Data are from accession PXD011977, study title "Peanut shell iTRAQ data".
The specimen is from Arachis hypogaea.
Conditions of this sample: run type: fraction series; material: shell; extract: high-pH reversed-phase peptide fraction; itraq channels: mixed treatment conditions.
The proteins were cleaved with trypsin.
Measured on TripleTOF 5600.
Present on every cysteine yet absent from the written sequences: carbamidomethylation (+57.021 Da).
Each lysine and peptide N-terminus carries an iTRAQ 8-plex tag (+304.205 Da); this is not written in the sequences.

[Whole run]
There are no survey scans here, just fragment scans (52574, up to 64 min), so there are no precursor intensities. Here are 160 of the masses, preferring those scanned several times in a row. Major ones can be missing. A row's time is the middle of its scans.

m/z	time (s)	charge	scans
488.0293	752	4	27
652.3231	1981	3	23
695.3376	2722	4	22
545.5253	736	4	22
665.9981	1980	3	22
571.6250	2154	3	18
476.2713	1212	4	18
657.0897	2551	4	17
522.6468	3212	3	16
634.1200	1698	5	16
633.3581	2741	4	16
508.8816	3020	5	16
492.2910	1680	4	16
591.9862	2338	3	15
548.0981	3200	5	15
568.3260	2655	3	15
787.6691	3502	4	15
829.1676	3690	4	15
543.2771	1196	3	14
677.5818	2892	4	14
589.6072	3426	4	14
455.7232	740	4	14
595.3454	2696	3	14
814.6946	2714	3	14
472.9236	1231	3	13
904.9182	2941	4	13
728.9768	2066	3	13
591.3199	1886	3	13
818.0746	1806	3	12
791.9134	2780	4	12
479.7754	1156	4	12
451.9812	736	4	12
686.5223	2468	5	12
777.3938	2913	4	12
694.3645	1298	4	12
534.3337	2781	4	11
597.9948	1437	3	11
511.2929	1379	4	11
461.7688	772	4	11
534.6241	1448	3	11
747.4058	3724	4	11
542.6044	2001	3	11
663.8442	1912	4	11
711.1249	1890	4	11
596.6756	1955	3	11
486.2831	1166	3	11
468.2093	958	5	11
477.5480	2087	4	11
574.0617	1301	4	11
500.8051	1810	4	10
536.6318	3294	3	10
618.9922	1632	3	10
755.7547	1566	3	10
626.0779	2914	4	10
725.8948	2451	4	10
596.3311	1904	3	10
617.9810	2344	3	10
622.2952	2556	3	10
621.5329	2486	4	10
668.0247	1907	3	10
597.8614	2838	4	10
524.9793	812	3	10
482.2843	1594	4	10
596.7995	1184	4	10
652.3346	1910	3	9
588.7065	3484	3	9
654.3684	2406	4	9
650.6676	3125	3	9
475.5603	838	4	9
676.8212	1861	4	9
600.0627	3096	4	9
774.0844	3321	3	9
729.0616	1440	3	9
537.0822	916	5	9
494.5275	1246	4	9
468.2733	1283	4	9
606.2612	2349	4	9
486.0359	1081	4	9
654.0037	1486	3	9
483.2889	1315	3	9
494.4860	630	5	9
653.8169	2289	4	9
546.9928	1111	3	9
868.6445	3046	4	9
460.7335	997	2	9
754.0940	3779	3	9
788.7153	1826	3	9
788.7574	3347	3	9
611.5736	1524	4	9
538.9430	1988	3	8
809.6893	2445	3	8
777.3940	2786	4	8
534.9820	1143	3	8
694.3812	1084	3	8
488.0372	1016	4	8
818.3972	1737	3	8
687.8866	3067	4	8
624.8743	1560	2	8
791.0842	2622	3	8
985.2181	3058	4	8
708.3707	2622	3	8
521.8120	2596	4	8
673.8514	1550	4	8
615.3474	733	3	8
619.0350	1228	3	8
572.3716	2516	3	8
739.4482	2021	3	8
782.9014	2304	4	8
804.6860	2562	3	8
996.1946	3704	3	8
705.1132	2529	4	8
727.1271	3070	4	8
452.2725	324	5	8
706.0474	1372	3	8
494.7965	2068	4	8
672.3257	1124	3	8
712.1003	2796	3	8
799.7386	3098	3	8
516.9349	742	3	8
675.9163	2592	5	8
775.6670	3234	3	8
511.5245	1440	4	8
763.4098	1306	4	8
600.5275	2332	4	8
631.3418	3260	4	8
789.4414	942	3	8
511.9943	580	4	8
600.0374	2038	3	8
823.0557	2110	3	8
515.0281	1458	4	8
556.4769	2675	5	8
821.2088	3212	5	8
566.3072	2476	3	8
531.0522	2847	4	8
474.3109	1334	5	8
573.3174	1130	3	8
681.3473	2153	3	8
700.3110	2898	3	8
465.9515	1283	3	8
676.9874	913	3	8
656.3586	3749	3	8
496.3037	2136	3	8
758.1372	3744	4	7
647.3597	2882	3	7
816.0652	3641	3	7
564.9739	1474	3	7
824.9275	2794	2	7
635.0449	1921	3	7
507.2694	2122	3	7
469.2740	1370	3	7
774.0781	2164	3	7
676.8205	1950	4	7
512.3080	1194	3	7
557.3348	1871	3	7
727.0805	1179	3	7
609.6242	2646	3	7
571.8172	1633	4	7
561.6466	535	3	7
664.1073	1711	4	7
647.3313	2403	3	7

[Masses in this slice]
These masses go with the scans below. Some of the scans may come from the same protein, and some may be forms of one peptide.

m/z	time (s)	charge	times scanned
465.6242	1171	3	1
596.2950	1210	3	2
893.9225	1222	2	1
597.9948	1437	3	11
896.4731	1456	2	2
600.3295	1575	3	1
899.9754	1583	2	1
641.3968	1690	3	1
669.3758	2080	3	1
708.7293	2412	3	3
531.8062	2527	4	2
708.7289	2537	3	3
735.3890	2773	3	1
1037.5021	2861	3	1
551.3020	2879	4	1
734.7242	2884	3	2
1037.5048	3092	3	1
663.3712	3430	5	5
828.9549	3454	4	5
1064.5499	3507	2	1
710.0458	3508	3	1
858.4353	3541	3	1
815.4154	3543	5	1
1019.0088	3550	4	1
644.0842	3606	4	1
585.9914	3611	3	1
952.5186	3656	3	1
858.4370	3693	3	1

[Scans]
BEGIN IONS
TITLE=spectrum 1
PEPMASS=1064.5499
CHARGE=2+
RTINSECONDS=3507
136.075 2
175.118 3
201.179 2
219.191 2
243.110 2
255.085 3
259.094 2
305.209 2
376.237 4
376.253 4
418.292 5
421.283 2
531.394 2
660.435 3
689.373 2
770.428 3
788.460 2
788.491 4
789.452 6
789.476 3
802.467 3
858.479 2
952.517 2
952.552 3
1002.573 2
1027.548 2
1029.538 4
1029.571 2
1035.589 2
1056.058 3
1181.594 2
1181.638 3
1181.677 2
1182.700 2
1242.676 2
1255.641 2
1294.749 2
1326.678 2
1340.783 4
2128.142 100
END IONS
Call: AQNALAEVQEFTSFLR 0.90
Peak identities:
y1 175.118
b1 376.253
y6 770.428
b5 802.467
b7 1002.573
prec-NH3++ 1056.058
y10 1255.641
y11 1326.678
prec 2128.142

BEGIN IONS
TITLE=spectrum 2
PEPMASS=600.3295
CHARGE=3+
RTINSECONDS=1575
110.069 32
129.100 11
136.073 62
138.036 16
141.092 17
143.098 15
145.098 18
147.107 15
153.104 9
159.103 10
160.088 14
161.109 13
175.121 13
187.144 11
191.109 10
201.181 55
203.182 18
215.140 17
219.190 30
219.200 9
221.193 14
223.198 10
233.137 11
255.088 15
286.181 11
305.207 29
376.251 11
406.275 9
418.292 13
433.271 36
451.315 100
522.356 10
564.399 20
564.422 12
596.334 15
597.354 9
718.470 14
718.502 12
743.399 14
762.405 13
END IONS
Call: QYFYDDVIK 0.75
Peak identities:
imm(Y) 136.073
b1 433.271
y1 451.315
y2 564.399
b2 596.334
b3 743.399

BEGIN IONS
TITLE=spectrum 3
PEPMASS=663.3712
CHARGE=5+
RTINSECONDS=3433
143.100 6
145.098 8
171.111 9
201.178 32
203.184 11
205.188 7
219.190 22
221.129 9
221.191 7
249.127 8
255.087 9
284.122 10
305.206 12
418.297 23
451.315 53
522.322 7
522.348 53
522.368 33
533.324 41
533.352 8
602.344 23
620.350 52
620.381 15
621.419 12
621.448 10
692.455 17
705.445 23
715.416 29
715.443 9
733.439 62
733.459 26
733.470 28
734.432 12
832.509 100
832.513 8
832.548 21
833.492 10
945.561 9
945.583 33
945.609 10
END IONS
Call: LDSLVIIGGVTSNTDAAQLAETFAVAK 0.90
Peak identities:
IG internal 171.111
b1 418.297
y1 451.315
y2 522.348
b2 533.324
b3-H2O 602.344
b3 620.350
y3 621.419
y4 692.455
a4 705.445
b4-H2O 715.416
b4 733.439
b5 832.509
b6 945.583

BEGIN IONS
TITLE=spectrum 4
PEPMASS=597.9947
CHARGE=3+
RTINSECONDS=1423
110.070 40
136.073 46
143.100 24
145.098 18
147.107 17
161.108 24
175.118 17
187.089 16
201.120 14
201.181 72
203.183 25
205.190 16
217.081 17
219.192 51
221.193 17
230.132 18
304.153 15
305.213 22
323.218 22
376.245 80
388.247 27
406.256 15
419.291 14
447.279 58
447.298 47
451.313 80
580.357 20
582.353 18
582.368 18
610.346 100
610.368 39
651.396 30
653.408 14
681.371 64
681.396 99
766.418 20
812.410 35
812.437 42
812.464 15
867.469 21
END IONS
Call: AAYAMITDAEK 0.99
Peak identities:
imm(Y) 136.073
TD internal 217.081
whole tag 305.213
b1 376.245
a2 419.291
b2 447.279
y1 451.313
y2 580.357
a3 582.353
b3 610.346
y3 651.396
b4 681.396
y4 766.418
b5 812.437
y5 867.469

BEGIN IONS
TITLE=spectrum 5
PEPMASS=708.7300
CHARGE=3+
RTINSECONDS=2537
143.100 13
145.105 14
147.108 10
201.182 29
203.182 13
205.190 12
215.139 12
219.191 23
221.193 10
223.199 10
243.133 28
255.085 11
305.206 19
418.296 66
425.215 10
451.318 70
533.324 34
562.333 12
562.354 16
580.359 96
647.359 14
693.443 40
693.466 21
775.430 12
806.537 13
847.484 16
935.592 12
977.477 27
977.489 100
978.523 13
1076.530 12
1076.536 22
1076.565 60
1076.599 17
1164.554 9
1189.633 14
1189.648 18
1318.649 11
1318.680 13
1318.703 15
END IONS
Call: LN(deam)NQSDVLELLEK 0.95
Peak identities:
LE-CO internal 215.139
LE internal 243.133
b1 418.296
y1 451.318
b2 533.324
y2-H2O 562.354
y2 580.359
b3 647.359
y3 693.443
b4 775.430
y4 806.537
b6 977.489
b7 1076.565
b8 1189.633
b9 1318.680

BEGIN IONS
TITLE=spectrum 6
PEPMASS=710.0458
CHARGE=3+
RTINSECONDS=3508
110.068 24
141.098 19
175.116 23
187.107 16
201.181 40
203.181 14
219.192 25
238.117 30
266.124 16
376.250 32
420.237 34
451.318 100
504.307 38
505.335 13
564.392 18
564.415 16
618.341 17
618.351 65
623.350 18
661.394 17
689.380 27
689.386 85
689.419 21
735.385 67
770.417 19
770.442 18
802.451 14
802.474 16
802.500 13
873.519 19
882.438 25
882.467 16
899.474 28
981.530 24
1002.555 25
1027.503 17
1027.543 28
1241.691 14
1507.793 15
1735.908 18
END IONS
Same neutral mass as scan 1, at another charge and at about the same time. Recurring here: that scan's b1, b5, b7, y1 and y6.
Call: AQNALAEVQEFTSFLR 0.99
Peak identities:
y1 175.116
b1 376.250
b2 504.307
b3 618.351
y5 623.350
a4 661.394
b4 689.386
y6 770.417
b5 802.474
b6 873.519
y7-NH3 882.438
y7 899.474
b7 1002.555
y8 1027.503

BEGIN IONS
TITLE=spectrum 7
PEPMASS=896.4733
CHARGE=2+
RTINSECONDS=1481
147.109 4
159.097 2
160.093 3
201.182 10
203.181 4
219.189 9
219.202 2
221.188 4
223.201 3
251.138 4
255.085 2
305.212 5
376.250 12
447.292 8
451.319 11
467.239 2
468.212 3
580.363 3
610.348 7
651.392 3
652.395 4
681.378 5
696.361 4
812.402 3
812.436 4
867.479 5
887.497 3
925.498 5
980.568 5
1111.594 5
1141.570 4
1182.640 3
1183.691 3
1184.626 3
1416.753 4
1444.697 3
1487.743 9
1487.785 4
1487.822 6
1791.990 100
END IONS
Same neutral mass as scan 4, at another charge. The peaks in common include scan 4's b1, b3, b5, y1, y2, y3 and y5.
Call: AAYAMITDAEK 0.99
Peak identities:
whole tag 305.212
b1 376.250
b2 447.292
y1 451.319
y2 580.363
b3 610.348
y3 651.392
b4 681.378
b5 812.436
y5 867.479
prec-H2O++ 887.497
b6 925.498
y6 980.568
y7 1111.594
b8 1141.570
y8 1182.640
y10 1416.753
prec 1791.990

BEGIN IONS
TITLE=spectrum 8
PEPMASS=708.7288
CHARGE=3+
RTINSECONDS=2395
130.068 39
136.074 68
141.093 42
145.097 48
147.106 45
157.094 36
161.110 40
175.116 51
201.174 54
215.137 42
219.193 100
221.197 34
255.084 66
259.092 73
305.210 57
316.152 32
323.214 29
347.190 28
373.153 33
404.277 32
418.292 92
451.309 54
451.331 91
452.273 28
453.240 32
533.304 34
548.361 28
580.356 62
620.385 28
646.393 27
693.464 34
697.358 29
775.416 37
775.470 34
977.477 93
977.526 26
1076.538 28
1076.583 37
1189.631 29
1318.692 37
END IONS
Call: LNN(deam)QSDVLELLEK 0.40; LN(deam)NQSDVLELLEK 0.35; LNNQ(deam)SDVLELLEK 0.20
Localization is not certain.
Peak identities (first sequence):
whole tag 305.210
b1 418.292
y1 451.309
y2 580.356
b4 775.416
b6 977.477
b7 1076.538
b8 1189.631
b9 1318.692

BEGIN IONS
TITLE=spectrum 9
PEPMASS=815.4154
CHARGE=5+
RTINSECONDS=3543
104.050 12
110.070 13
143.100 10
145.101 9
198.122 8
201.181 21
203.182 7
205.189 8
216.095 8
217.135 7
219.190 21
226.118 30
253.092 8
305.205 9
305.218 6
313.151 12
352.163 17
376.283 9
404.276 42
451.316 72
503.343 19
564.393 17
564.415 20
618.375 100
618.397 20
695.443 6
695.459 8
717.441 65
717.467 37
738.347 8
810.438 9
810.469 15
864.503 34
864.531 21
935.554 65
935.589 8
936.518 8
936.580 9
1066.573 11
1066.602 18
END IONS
Call: VVDVFAMPQSGTGVSVEAVDHVFQTNMLDMLK 0.90
Peak identities:
imm(M) 104.050
imm(H) 110.070
PQ-CO internal 198.122
QS internal 216.095
PQ internal 226.118
DH internal 253.092
PQS internal 313.151
a1 376.283
b1 404.276
y1 451.316
b2 503.343
y2 564.393
b3 618.375
y3 695.443
b4 717.441
y4 810.469
b5 864.503
b6 935.554
b7 1066.602

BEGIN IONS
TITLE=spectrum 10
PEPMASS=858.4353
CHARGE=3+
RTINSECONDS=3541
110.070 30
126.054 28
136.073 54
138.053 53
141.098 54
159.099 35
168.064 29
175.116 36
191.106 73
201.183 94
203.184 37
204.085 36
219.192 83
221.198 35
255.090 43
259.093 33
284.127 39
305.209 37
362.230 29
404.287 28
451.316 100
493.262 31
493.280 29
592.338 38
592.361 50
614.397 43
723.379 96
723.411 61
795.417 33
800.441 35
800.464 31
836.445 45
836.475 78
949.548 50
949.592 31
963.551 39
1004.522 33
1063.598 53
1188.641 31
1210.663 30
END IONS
Call: GMVMLINFAFSEEGEYK 0.99
Peak identities:
imm(Y) 136.073
whole tag 305.209
b1 362.230
y1 451.316
b2 493.280
b3 592.338
b4 723.379
y4 800.441
b5 836.475
b6 949.548
b7 1063.598
b8 1210.663

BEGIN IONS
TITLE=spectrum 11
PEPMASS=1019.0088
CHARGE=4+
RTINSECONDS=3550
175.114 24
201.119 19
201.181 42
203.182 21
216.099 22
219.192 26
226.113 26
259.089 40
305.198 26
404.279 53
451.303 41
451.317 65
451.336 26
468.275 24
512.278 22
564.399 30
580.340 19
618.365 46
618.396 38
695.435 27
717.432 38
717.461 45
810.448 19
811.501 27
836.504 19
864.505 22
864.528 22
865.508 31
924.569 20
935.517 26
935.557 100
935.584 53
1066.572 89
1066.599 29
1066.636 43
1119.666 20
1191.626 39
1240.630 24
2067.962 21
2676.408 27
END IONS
Same neutral mass as scan 9, at another charge and at about the same time. The peaks in common include that scan's b3, b4, b5, b6, b7, y1, y2 and y3.
Call: VVDVFAMPQSGTGVSVEAVDHVFQTNMLDMLK 0.90
Peak identities:
b1 404.279
y1 451.317
y2 564.399
b3 618.365
y3 695.435
b4 717.432
b5 864.505
b6 935.557
b7 1066.599
y19++ 1240.630
b23 2676.408

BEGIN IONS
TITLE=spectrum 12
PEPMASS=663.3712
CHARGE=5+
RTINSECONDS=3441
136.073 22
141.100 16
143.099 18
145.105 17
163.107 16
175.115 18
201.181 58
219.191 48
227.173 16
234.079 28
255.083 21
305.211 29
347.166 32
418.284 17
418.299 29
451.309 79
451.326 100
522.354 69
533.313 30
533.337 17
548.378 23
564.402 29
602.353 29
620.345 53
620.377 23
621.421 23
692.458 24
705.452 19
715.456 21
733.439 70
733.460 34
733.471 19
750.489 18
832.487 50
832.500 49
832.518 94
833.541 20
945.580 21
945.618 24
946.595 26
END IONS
The same precursor as scan 3 and at about the same time. The peaks in common include that scan's b3, b4, b5, b6, y1, y2, y3 and y4.
Call: LDSLVIIGGVTSNTDAAQLAETFAVAK 0.90
Peak identities:
whole tag 305.211
b1 418.299
y1 451.326
y2 522.354
b3-H2O 602.353
b3 620.345
y3 621.421
y4 692.458
b4 733.439
b5 832.500
b6 945.580

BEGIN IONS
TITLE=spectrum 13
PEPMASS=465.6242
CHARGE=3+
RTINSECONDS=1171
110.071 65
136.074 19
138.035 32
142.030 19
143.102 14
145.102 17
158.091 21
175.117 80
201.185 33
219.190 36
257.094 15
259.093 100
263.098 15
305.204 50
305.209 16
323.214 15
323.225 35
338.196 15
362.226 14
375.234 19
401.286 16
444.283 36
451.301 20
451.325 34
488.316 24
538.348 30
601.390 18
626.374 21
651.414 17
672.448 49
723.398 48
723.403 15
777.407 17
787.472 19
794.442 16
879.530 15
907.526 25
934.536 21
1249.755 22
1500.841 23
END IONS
Call: RFDALITVR 0.99
Peak identities:
y1-NH3 158.091
y1 175.117
whole tag 305.209
y3 375.234
y4 488.316
y5 601.390
y6 672.448
b3 723.403
b4-NH3 777.407
y7 787.472
b4 794.442
a5 879.530
b5 907.526
y8 934.536

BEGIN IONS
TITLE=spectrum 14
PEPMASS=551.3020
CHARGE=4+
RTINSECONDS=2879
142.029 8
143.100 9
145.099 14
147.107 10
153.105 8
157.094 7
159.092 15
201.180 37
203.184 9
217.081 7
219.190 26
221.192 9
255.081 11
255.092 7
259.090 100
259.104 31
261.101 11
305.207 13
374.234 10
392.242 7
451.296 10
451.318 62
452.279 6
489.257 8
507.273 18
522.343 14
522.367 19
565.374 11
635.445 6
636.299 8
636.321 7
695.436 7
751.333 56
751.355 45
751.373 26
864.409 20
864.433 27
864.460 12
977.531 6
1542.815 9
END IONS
Call: SDEDIIAATMSELAK 0.99
Peak identities:
y4-NH3++ 374.234
b1 392.242
y1 451.318
b2-H2O 489.257
b2 507.273
y3 635.445
b3 636.321
b4 751.333
b5 864.433

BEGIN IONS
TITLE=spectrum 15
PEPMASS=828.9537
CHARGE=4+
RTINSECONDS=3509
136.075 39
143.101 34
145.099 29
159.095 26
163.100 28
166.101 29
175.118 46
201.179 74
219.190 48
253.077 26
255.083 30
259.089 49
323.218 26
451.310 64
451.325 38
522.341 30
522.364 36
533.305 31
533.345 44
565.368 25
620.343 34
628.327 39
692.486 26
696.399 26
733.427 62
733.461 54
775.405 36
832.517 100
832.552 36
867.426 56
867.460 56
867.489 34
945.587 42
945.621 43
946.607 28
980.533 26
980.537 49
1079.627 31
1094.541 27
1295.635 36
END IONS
Same neutral mass as scan 3, at another charge. The peaks in common include that scan's b4, b5, b6 and y1.
Call: LDSLVIIGGVTSNTDAAQLAETFAVAK 0.60
Peak identities:
y1 451.325
y2 522.364
b4 733.427
b5 832.517
b6 945.587

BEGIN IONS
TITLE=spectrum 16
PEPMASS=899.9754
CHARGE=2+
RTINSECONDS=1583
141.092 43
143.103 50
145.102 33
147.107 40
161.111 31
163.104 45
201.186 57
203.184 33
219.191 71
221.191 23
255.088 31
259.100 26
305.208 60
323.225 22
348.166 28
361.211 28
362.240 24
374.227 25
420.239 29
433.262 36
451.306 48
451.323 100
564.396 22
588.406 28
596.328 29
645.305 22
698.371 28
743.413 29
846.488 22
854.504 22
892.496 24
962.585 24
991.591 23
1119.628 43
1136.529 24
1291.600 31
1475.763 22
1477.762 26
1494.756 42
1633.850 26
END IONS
Call: QYFYDDVIK 0.65
Peak identities:
y1 451.323
y2 564.396
b2 596.328
b3 743.413
b6 1136.529

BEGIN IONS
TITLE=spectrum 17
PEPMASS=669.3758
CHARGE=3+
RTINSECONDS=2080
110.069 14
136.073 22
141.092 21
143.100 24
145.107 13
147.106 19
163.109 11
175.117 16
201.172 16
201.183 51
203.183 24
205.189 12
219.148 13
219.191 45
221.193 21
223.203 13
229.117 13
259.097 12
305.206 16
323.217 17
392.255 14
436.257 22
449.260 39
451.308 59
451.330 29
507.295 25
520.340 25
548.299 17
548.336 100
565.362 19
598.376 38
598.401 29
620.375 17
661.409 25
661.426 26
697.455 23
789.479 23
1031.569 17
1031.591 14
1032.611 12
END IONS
Call: SGVLQQGGMFVFK 0.99
Peak identities:
b2 449.260
a3 520.340
b3 548.336
y2 598.376
b4 661.426
y3 697.455
b5 789.479
b8 1031.569

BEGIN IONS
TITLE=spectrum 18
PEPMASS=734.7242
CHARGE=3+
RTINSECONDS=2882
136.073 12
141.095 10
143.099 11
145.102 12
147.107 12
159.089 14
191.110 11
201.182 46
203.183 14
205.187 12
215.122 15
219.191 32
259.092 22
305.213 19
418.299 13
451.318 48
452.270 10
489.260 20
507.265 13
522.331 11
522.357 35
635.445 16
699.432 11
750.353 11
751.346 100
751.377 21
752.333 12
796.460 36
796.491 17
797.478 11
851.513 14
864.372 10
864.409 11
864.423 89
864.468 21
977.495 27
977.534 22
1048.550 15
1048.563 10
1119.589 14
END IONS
Same neutral mass as scan 14, at another charge and at about the same time. The peaks in common include that scan's b2, b4, b5, y1 and y3.
Call: SDEDIIAATMSELAK 0.99
Peak identities:
whole tag 305.213
y1 451.318
b2-H2O 489.260
b2 507.265
y2 522.357
y3 635.445
b4 751.346
y5 851.513
b5 864.423
b6 977.495
b7 1048.550
b8 1119.589

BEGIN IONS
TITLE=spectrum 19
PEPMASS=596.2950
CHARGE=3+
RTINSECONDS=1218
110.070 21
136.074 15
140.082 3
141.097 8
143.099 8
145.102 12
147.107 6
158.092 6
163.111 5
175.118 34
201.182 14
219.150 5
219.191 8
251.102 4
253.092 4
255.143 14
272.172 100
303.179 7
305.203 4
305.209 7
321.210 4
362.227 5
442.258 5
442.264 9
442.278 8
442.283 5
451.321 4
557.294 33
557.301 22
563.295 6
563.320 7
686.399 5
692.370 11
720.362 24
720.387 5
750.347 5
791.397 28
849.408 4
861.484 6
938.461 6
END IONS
Call: HDYAFVEFSDPR 0.99
Peak identities:
imm(H) 110.070
imm(Y) 136.074
y1-NH3 158.092
y1 175.118
y2-NH3 255.143
y2 272.172
b1 442.278
b2 557.301
a3 692.370
b3 720.362
y6 750.347
b4 791.397
y7 849.408
b5 938.461

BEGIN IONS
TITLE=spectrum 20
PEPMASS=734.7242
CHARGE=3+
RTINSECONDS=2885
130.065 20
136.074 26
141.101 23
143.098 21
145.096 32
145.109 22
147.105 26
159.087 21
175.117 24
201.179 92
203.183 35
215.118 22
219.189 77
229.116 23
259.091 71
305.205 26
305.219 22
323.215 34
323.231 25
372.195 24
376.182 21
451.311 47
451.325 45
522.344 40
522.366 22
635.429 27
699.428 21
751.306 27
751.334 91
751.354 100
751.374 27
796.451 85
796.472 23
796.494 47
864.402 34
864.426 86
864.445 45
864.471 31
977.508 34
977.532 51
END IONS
Same precursor as scan 18 and at about the same time. Recurring here: that scan's b4, b5, b6, y1 and y2.
Call: SDEDIIAATMSELAK 0.90
Peak identities:
y1 451.325
y2 522.366
y3 635.429
b4 751.334
b5 864.426
b6 977.508

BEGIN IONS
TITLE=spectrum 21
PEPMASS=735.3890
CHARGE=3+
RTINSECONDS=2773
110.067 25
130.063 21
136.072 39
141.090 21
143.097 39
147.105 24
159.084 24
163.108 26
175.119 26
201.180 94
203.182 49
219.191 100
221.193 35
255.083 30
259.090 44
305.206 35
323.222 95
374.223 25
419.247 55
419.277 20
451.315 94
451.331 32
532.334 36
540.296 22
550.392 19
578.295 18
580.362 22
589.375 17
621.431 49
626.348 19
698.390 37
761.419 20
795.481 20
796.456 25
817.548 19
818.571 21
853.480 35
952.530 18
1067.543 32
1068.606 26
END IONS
Call: no peptide assigned

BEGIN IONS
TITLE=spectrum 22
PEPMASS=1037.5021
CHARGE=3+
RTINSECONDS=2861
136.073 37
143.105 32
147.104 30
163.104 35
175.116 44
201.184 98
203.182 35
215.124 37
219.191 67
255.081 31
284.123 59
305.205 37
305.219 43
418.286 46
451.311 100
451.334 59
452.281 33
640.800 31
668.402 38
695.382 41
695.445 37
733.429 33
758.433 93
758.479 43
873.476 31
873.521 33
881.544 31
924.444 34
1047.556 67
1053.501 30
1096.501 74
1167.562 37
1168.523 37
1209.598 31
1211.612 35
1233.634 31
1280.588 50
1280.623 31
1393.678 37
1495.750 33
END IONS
Call: FDQNN(deam)ENLIIQGDASVSSN(deam)GALQLTR 0.30; FDQN(deam)NENLIIQGDASVSSN(deam)GALQLTR 0.25; FDQNN(deam)ENLIIQGDASVSSNGALQ(deam)LTR 0.10; FDQ(deam)NNENLIIQGDASVSSN(deam)GALQLTR 0.10
Localization is not certain.
Peak identities (first sequence):
y1 175.116
b1 452.281
y8 873.476
b5 924.444
y10 1047.556
y12 1233.634
b8 1280.623
b9 1393.678

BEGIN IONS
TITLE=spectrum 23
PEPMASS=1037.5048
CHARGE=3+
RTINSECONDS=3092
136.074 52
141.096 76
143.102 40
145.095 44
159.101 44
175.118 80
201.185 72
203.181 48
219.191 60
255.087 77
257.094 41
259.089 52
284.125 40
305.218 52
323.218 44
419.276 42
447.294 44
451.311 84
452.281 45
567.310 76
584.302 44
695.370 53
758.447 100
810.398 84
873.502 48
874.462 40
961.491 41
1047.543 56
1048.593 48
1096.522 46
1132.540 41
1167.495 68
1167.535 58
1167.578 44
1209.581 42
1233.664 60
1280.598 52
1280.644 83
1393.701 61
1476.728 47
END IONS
Call: FDQN(deam)NENLIIQGDASVSSN(deam)GALQLTR 0.80; FDQNNEN(deam)LIIQGDASVSSN(deam)GALQLTR 0.05
Localization is not certain.
Peak identities (first sequence):
y1 175.118
b1 452.281
b2 567.310
b3 695.370
y7 758.447
b4 810.398
y10 1047.543
b7 1167.535
y12 1233.664
b8 1280.598
b9 1393.701
y15 1476.728

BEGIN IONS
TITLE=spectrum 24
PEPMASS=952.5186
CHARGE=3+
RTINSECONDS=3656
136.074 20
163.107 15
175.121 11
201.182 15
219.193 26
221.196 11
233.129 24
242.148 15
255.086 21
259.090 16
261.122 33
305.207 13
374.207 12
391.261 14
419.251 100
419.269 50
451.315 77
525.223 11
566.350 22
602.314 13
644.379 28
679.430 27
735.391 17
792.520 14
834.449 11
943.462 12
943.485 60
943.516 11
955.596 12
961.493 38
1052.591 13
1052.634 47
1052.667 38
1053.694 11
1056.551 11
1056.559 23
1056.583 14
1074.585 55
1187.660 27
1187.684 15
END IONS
Call: NPQTESLLQFLDLPYLLDK 0.99
Peak identities:
imm(Y) 136.074
PY-CO internal 233.129
PY internal 261.122
LPY internal 374.207
a1 391.261
b1 419.251
y1 451.315
y2 566.350
b3 644.379
y3 679.430
y4 792.520
b6-H2O 943.485
b6 961.493
y6 1052.634
b7-H2O 1056.559
b7 1074.585
b8 1187.660

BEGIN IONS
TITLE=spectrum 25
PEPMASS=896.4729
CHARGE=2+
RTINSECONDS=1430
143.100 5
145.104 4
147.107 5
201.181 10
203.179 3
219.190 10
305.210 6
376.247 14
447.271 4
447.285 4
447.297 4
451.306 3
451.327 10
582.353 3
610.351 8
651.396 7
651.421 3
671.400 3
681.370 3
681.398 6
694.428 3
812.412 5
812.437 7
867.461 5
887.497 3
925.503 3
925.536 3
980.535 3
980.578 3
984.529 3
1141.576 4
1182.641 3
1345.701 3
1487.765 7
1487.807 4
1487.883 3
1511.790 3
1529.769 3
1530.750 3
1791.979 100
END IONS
The same precursor as scan 7. The peaks in common include that scan's b2, b3, b5, b6, b8, y3, y5 and y8.
Call: AAYAMITDAEK 0.99
Peak identities:
whole tag 305.210
b1 376.247
b2 447.285
a3 582.353
b3 610.351
y3 651.396
b4 681.398
b5 812.437
y5 867.461
prec-H2O++ 887.497
b6 925.503
b8 1141.576
y8 1182.641
y9 1345.701
prec 1791.979

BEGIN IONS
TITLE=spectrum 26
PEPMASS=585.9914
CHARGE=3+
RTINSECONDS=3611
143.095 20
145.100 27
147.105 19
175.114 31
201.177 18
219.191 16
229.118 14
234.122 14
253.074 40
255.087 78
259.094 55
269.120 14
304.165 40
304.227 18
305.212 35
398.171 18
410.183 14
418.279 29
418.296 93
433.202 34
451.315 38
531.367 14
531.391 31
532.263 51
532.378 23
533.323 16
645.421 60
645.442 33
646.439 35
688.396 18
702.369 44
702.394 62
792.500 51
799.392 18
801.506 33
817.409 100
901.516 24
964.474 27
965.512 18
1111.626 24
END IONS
Call: LLNFFDGLVEER 0.50; LINFFDGLVEER 0.50
Leucine and isoleucine cannot be told apart here.
Peak identities (first sequence):
VE internal 229.118
EE internal 259.094
y2 304.165
whole tag 305.212
b1 418.296
y3 433.202
b2 531.391
y4 532.263
b3 645.421
y6 702.369
b4 792.500
y7-H2O 799.392
y7 817.409
y8 964.474
b7 1111.626

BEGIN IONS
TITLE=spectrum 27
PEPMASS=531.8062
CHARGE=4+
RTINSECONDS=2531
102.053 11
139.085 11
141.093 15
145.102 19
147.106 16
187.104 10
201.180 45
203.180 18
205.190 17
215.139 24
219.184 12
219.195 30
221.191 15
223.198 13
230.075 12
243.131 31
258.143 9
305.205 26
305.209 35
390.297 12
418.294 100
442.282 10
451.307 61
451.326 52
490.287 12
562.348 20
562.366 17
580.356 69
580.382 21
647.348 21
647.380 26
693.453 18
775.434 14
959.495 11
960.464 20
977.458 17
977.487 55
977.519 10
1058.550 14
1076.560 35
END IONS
Same neutral mass as scan 5, in a different charge state and at about the same time. A modification may sit on another residue here, which would move the fragments between the two sites. Recurring here: that scan's b1, b4, b6, b7, y1, y2 and y3.
Call: LNN(deam)QSDVLELLEK 0.60; LN(deam)NQSDVLELLEK 0.35
Localization is not certain.
Peak identities (first sequence):
a1 390.297
b1 418.294
y1 451.326
y2-H2O 562.348
y2 580.356
b3 647.380
y3 693.453
b4 775.434
b6-H2O 959.495
b6-NH3 960.464
b6 977.487
b7-H2O 1058.550
b7 1076.560

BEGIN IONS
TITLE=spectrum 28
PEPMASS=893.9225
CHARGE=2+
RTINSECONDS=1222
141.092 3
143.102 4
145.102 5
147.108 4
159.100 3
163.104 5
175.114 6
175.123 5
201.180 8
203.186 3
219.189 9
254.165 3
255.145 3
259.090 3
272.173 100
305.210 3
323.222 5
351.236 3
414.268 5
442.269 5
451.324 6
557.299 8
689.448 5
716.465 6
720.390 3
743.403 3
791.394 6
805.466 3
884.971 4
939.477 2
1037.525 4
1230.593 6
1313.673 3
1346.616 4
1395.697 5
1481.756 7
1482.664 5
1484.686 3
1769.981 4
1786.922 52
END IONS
The same neutral mass as scan 19, at another charge and at about the same time. Recurring here: scan 19's b1, b2, b4 and y2.
Call: HDYAFVEFSDPR 0.99
Peak identities:
y2-NH3 255.145
y2 272.173
whole tag 305.210
a1 414.268
b1 442.269
b2 557.299
b4 791.394
b6 1037.525
y10 1230.593
b8 1313.673

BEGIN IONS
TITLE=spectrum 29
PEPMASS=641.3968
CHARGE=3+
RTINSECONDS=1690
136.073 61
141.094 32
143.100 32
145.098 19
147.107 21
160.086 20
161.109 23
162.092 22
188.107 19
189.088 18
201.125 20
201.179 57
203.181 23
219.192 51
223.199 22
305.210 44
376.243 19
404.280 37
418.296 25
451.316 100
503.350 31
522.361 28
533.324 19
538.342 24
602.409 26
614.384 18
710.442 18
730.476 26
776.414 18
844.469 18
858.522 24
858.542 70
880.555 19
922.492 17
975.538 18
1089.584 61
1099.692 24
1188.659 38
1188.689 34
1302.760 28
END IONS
Call: VVVAGAGLAGLSTAK 0.99
Peak identities:
b1 404.280
y1 451.316
b2 503.350
y2 522.361
b3 602.409
y4 710.442
b5 730.476
b7 858.542
y6 880.555
b10 1099.692
y12-H2O 1302.760

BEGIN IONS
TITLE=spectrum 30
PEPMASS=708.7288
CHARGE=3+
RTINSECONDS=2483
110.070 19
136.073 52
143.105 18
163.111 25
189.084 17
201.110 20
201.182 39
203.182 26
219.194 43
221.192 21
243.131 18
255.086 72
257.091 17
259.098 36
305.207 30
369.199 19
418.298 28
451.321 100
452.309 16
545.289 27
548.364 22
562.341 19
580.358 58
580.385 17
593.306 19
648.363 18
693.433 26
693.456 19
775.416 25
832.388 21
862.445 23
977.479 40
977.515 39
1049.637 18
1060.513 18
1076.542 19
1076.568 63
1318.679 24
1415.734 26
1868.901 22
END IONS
Call: LNN(deam)QSDVLELLEK 0.40; LN(deam)NQSDVLELLEK 0.40; LNNQ(deam)SDVLELLEK 0.20
Localization is not certain.
Peak identities (first sequence):
b1 418.298
y1 451.321
y2-H2O 562.341
y2 580.358
y3 693.456
b4 775.416
b5 862.445
b6 977.479
b7 1076.542
b9 1318.679

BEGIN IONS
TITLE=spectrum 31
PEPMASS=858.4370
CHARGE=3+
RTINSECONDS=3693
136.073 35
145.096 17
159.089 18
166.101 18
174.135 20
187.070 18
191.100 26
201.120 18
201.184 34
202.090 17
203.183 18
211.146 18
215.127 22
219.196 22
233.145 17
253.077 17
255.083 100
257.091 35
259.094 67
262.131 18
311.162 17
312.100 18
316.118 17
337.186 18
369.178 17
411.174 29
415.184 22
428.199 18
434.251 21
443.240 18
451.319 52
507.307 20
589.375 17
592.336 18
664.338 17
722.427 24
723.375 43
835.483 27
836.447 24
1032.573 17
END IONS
Same precursor as scan 10, but 3 min later. Shared peaks include that scan's b3, b4 and y1.
Call: GMVMLINFAFSEEGEYK 0.60
Peak identities:
imm(Y) 136.073
y1 451.319
b3 592.336
b4 723.375

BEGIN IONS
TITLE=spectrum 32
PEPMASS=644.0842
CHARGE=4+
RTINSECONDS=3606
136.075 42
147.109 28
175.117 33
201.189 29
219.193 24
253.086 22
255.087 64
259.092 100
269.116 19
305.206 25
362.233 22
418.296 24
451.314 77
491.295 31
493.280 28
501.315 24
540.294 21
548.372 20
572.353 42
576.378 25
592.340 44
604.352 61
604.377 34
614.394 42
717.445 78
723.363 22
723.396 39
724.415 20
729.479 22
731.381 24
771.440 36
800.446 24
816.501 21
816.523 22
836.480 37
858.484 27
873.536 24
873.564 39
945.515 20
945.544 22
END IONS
Same neutral mass as scan 10, at another charge. The peaks in common include that scan's b1, b2, b3, b4, b5, y1 and y4.
Call: GMVMLINFAFSEEGEYK 0.90
Peak identities:
imm(Y) 136.075
b1 362.233
y1 451.314
b2 493.280
b3 592.340
b4 723.396
y4 800.446
b5 836.480
Likely co-fragmented peptide: EGLLVGISSGAAAAAAIR (3+, m/z 644.36): y5 501.315, y6 572.353, b4 717.445, y10 858.484, b6 873.536, y11 945.515

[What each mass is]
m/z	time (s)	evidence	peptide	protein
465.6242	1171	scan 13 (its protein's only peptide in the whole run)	RFDALITVR	DUF7963 domain-containing protein (A0A444YY68) (rests on one peptide)
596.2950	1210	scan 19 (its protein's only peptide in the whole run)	HDYAFVEFSDPR	Serine/arginine-rich splicing factor (A0A444YMZ4) (rests on one peptide)
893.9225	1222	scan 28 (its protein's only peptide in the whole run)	HDYAFVEFSDPR	Serine/arginine-rich splicing factor (A0A444YMZ4) (rests on one peptide)
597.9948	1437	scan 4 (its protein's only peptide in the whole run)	AAYAMITDAEK	Cysteine synthase (A0A445ABL5) (rests on one peptide)
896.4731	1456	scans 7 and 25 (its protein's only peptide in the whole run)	AAYAMITDAEK	Cysteine synthase (A0A445ABL5) (rests on one peptide)
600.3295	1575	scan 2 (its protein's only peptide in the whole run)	QYFYDDVIK (uncertain)	adenylate kinase (A0A445A3I9), if the peptide is right (rests on one peptide)
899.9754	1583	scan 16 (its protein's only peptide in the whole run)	QYFYDDVIK (uncertain)	adenylate kinase (A0A445A3I9), if the peptide is right (rests on one peptide)
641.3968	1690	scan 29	VVVAGAGLAGLSTAK	Phytoene dehydrogenase (A0A444ZBM2)
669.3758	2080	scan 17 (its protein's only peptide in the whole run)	SGVLQQGGMFVFK	Thioredoxin domain-containing protein (A0A445AR79) (rests on one peptide)
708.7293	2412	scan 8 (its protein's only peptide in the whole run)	LNN(deam)QSDVLELLEK (site uncertain)	Ankyrin repeat domain-containing protein 2B (A0A445CY91) (rests on one peptide)
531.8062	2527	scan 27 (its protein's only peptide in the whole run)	LNN(deam)QSDVLELLEK (site uncertain)	Ankyrin repeat domain-containing protein 2B (A0A445CY91) (rests on one peptide)
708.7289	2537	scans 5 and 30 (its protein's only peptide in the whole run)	LN(deam)NQSDVLELLEK	Ankyrin repeat domain-containing protein 2B (A0A445CY91) (rests on one peptide)
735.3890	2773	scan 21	unknown	-
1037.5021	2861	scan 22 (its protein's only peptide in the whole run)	FDQNN(deam)ENLIIQGDASVSSN(deam)GALQLTR (only a guess)	Agglutinin (A0A6B9VCJ7), if the peptide is right (rests on one peptide)
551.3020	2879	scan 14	SDEDIIAATMSELAK	Phytoene dehydrogenase (A0A444ZBM2)
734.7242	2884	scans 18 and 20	SDEDIIAATMSELAK	Phytoene dehydrogenase (A0A444ZBM2)
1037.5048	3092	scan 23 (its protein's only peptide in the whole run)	FDQN(deam)NENLIIQGDASVSSN(deam)GALQLTR (site uncertain)	Agglutinin (A0A6B9VCJ7) (rests on one peptide)
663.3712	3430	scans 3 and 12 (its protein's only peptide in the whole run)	LDSLVIIGGVTSNTDAAQLAETFAVAK	a variant or close relative of PFP-ALPHA (rests on one peptide)
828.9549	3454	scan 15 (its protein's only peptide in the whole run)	LDSLVIIGGVTSNTDAAQLAETFAVAK (uncertain)	a variant or close relative of PFP-ALPHA, if the peptide is right (rests on one peptide)
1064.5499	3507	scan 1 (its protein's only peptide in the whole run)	AQNALAEVQEFTSFLR	Arogenate dehydratase (A0A445AAH7) (rests on one peptide)
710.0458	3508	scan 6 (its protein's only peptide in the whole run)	AQNALAEVQEFTSFLR	Arogenate dehydratase (A0A445AAH7) (rests on one peptide)
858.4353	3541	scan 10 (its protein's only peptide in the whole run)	GMVMLINFAFSEEGEYK	Dirigent protein (A0A445E253) (rests on one peptide)
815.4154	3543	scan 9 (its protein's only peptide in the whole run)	VVDVFAMPQSGTGVSVEAVDHVFQTNMLDMLK	MPN domain-containing protein (A0A445BC64) (rests on one peptide)
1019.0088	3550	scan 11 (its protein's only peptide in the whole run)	VVDVFAMPQSGTGVSVEAVDHVFQTNMLDMLK	MPN domain-containing protein (A0A445BC64) (rests on one peptide)
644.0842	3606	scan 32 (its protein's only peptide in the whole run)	GMVMLINFAFSEEGEYK	Dirigent protein (A0A445E253) (rests on one peptide)
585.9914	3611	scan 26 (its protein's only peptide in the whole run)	LLNFFDGLVEER (I or L uncertain)	Cytochrome P450 (A0A445E9H8) (rests on one peptide)
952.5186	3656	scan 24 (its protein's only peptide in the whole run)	NPQTESLLQFLDLPYLLDK	Lariat debranching enzyme C-terminal domain-containing protein (A0A444X624) (rests on one peptide)
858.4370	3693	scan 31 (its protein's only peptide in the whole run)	GMVMLINFAFSEEGEYK (uncertain)	Dirigent protein (A0A445E253), if the peptide is right (rests on one peptide)

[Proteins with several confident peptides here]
- Scans 14, 18, 20 and 29: 2 peptides of Phytoene dehydrogenase (Ahy_B04g069072, A0A444ZBM2). These scans cover residues 114-128 and 471-485 of its 583 residues.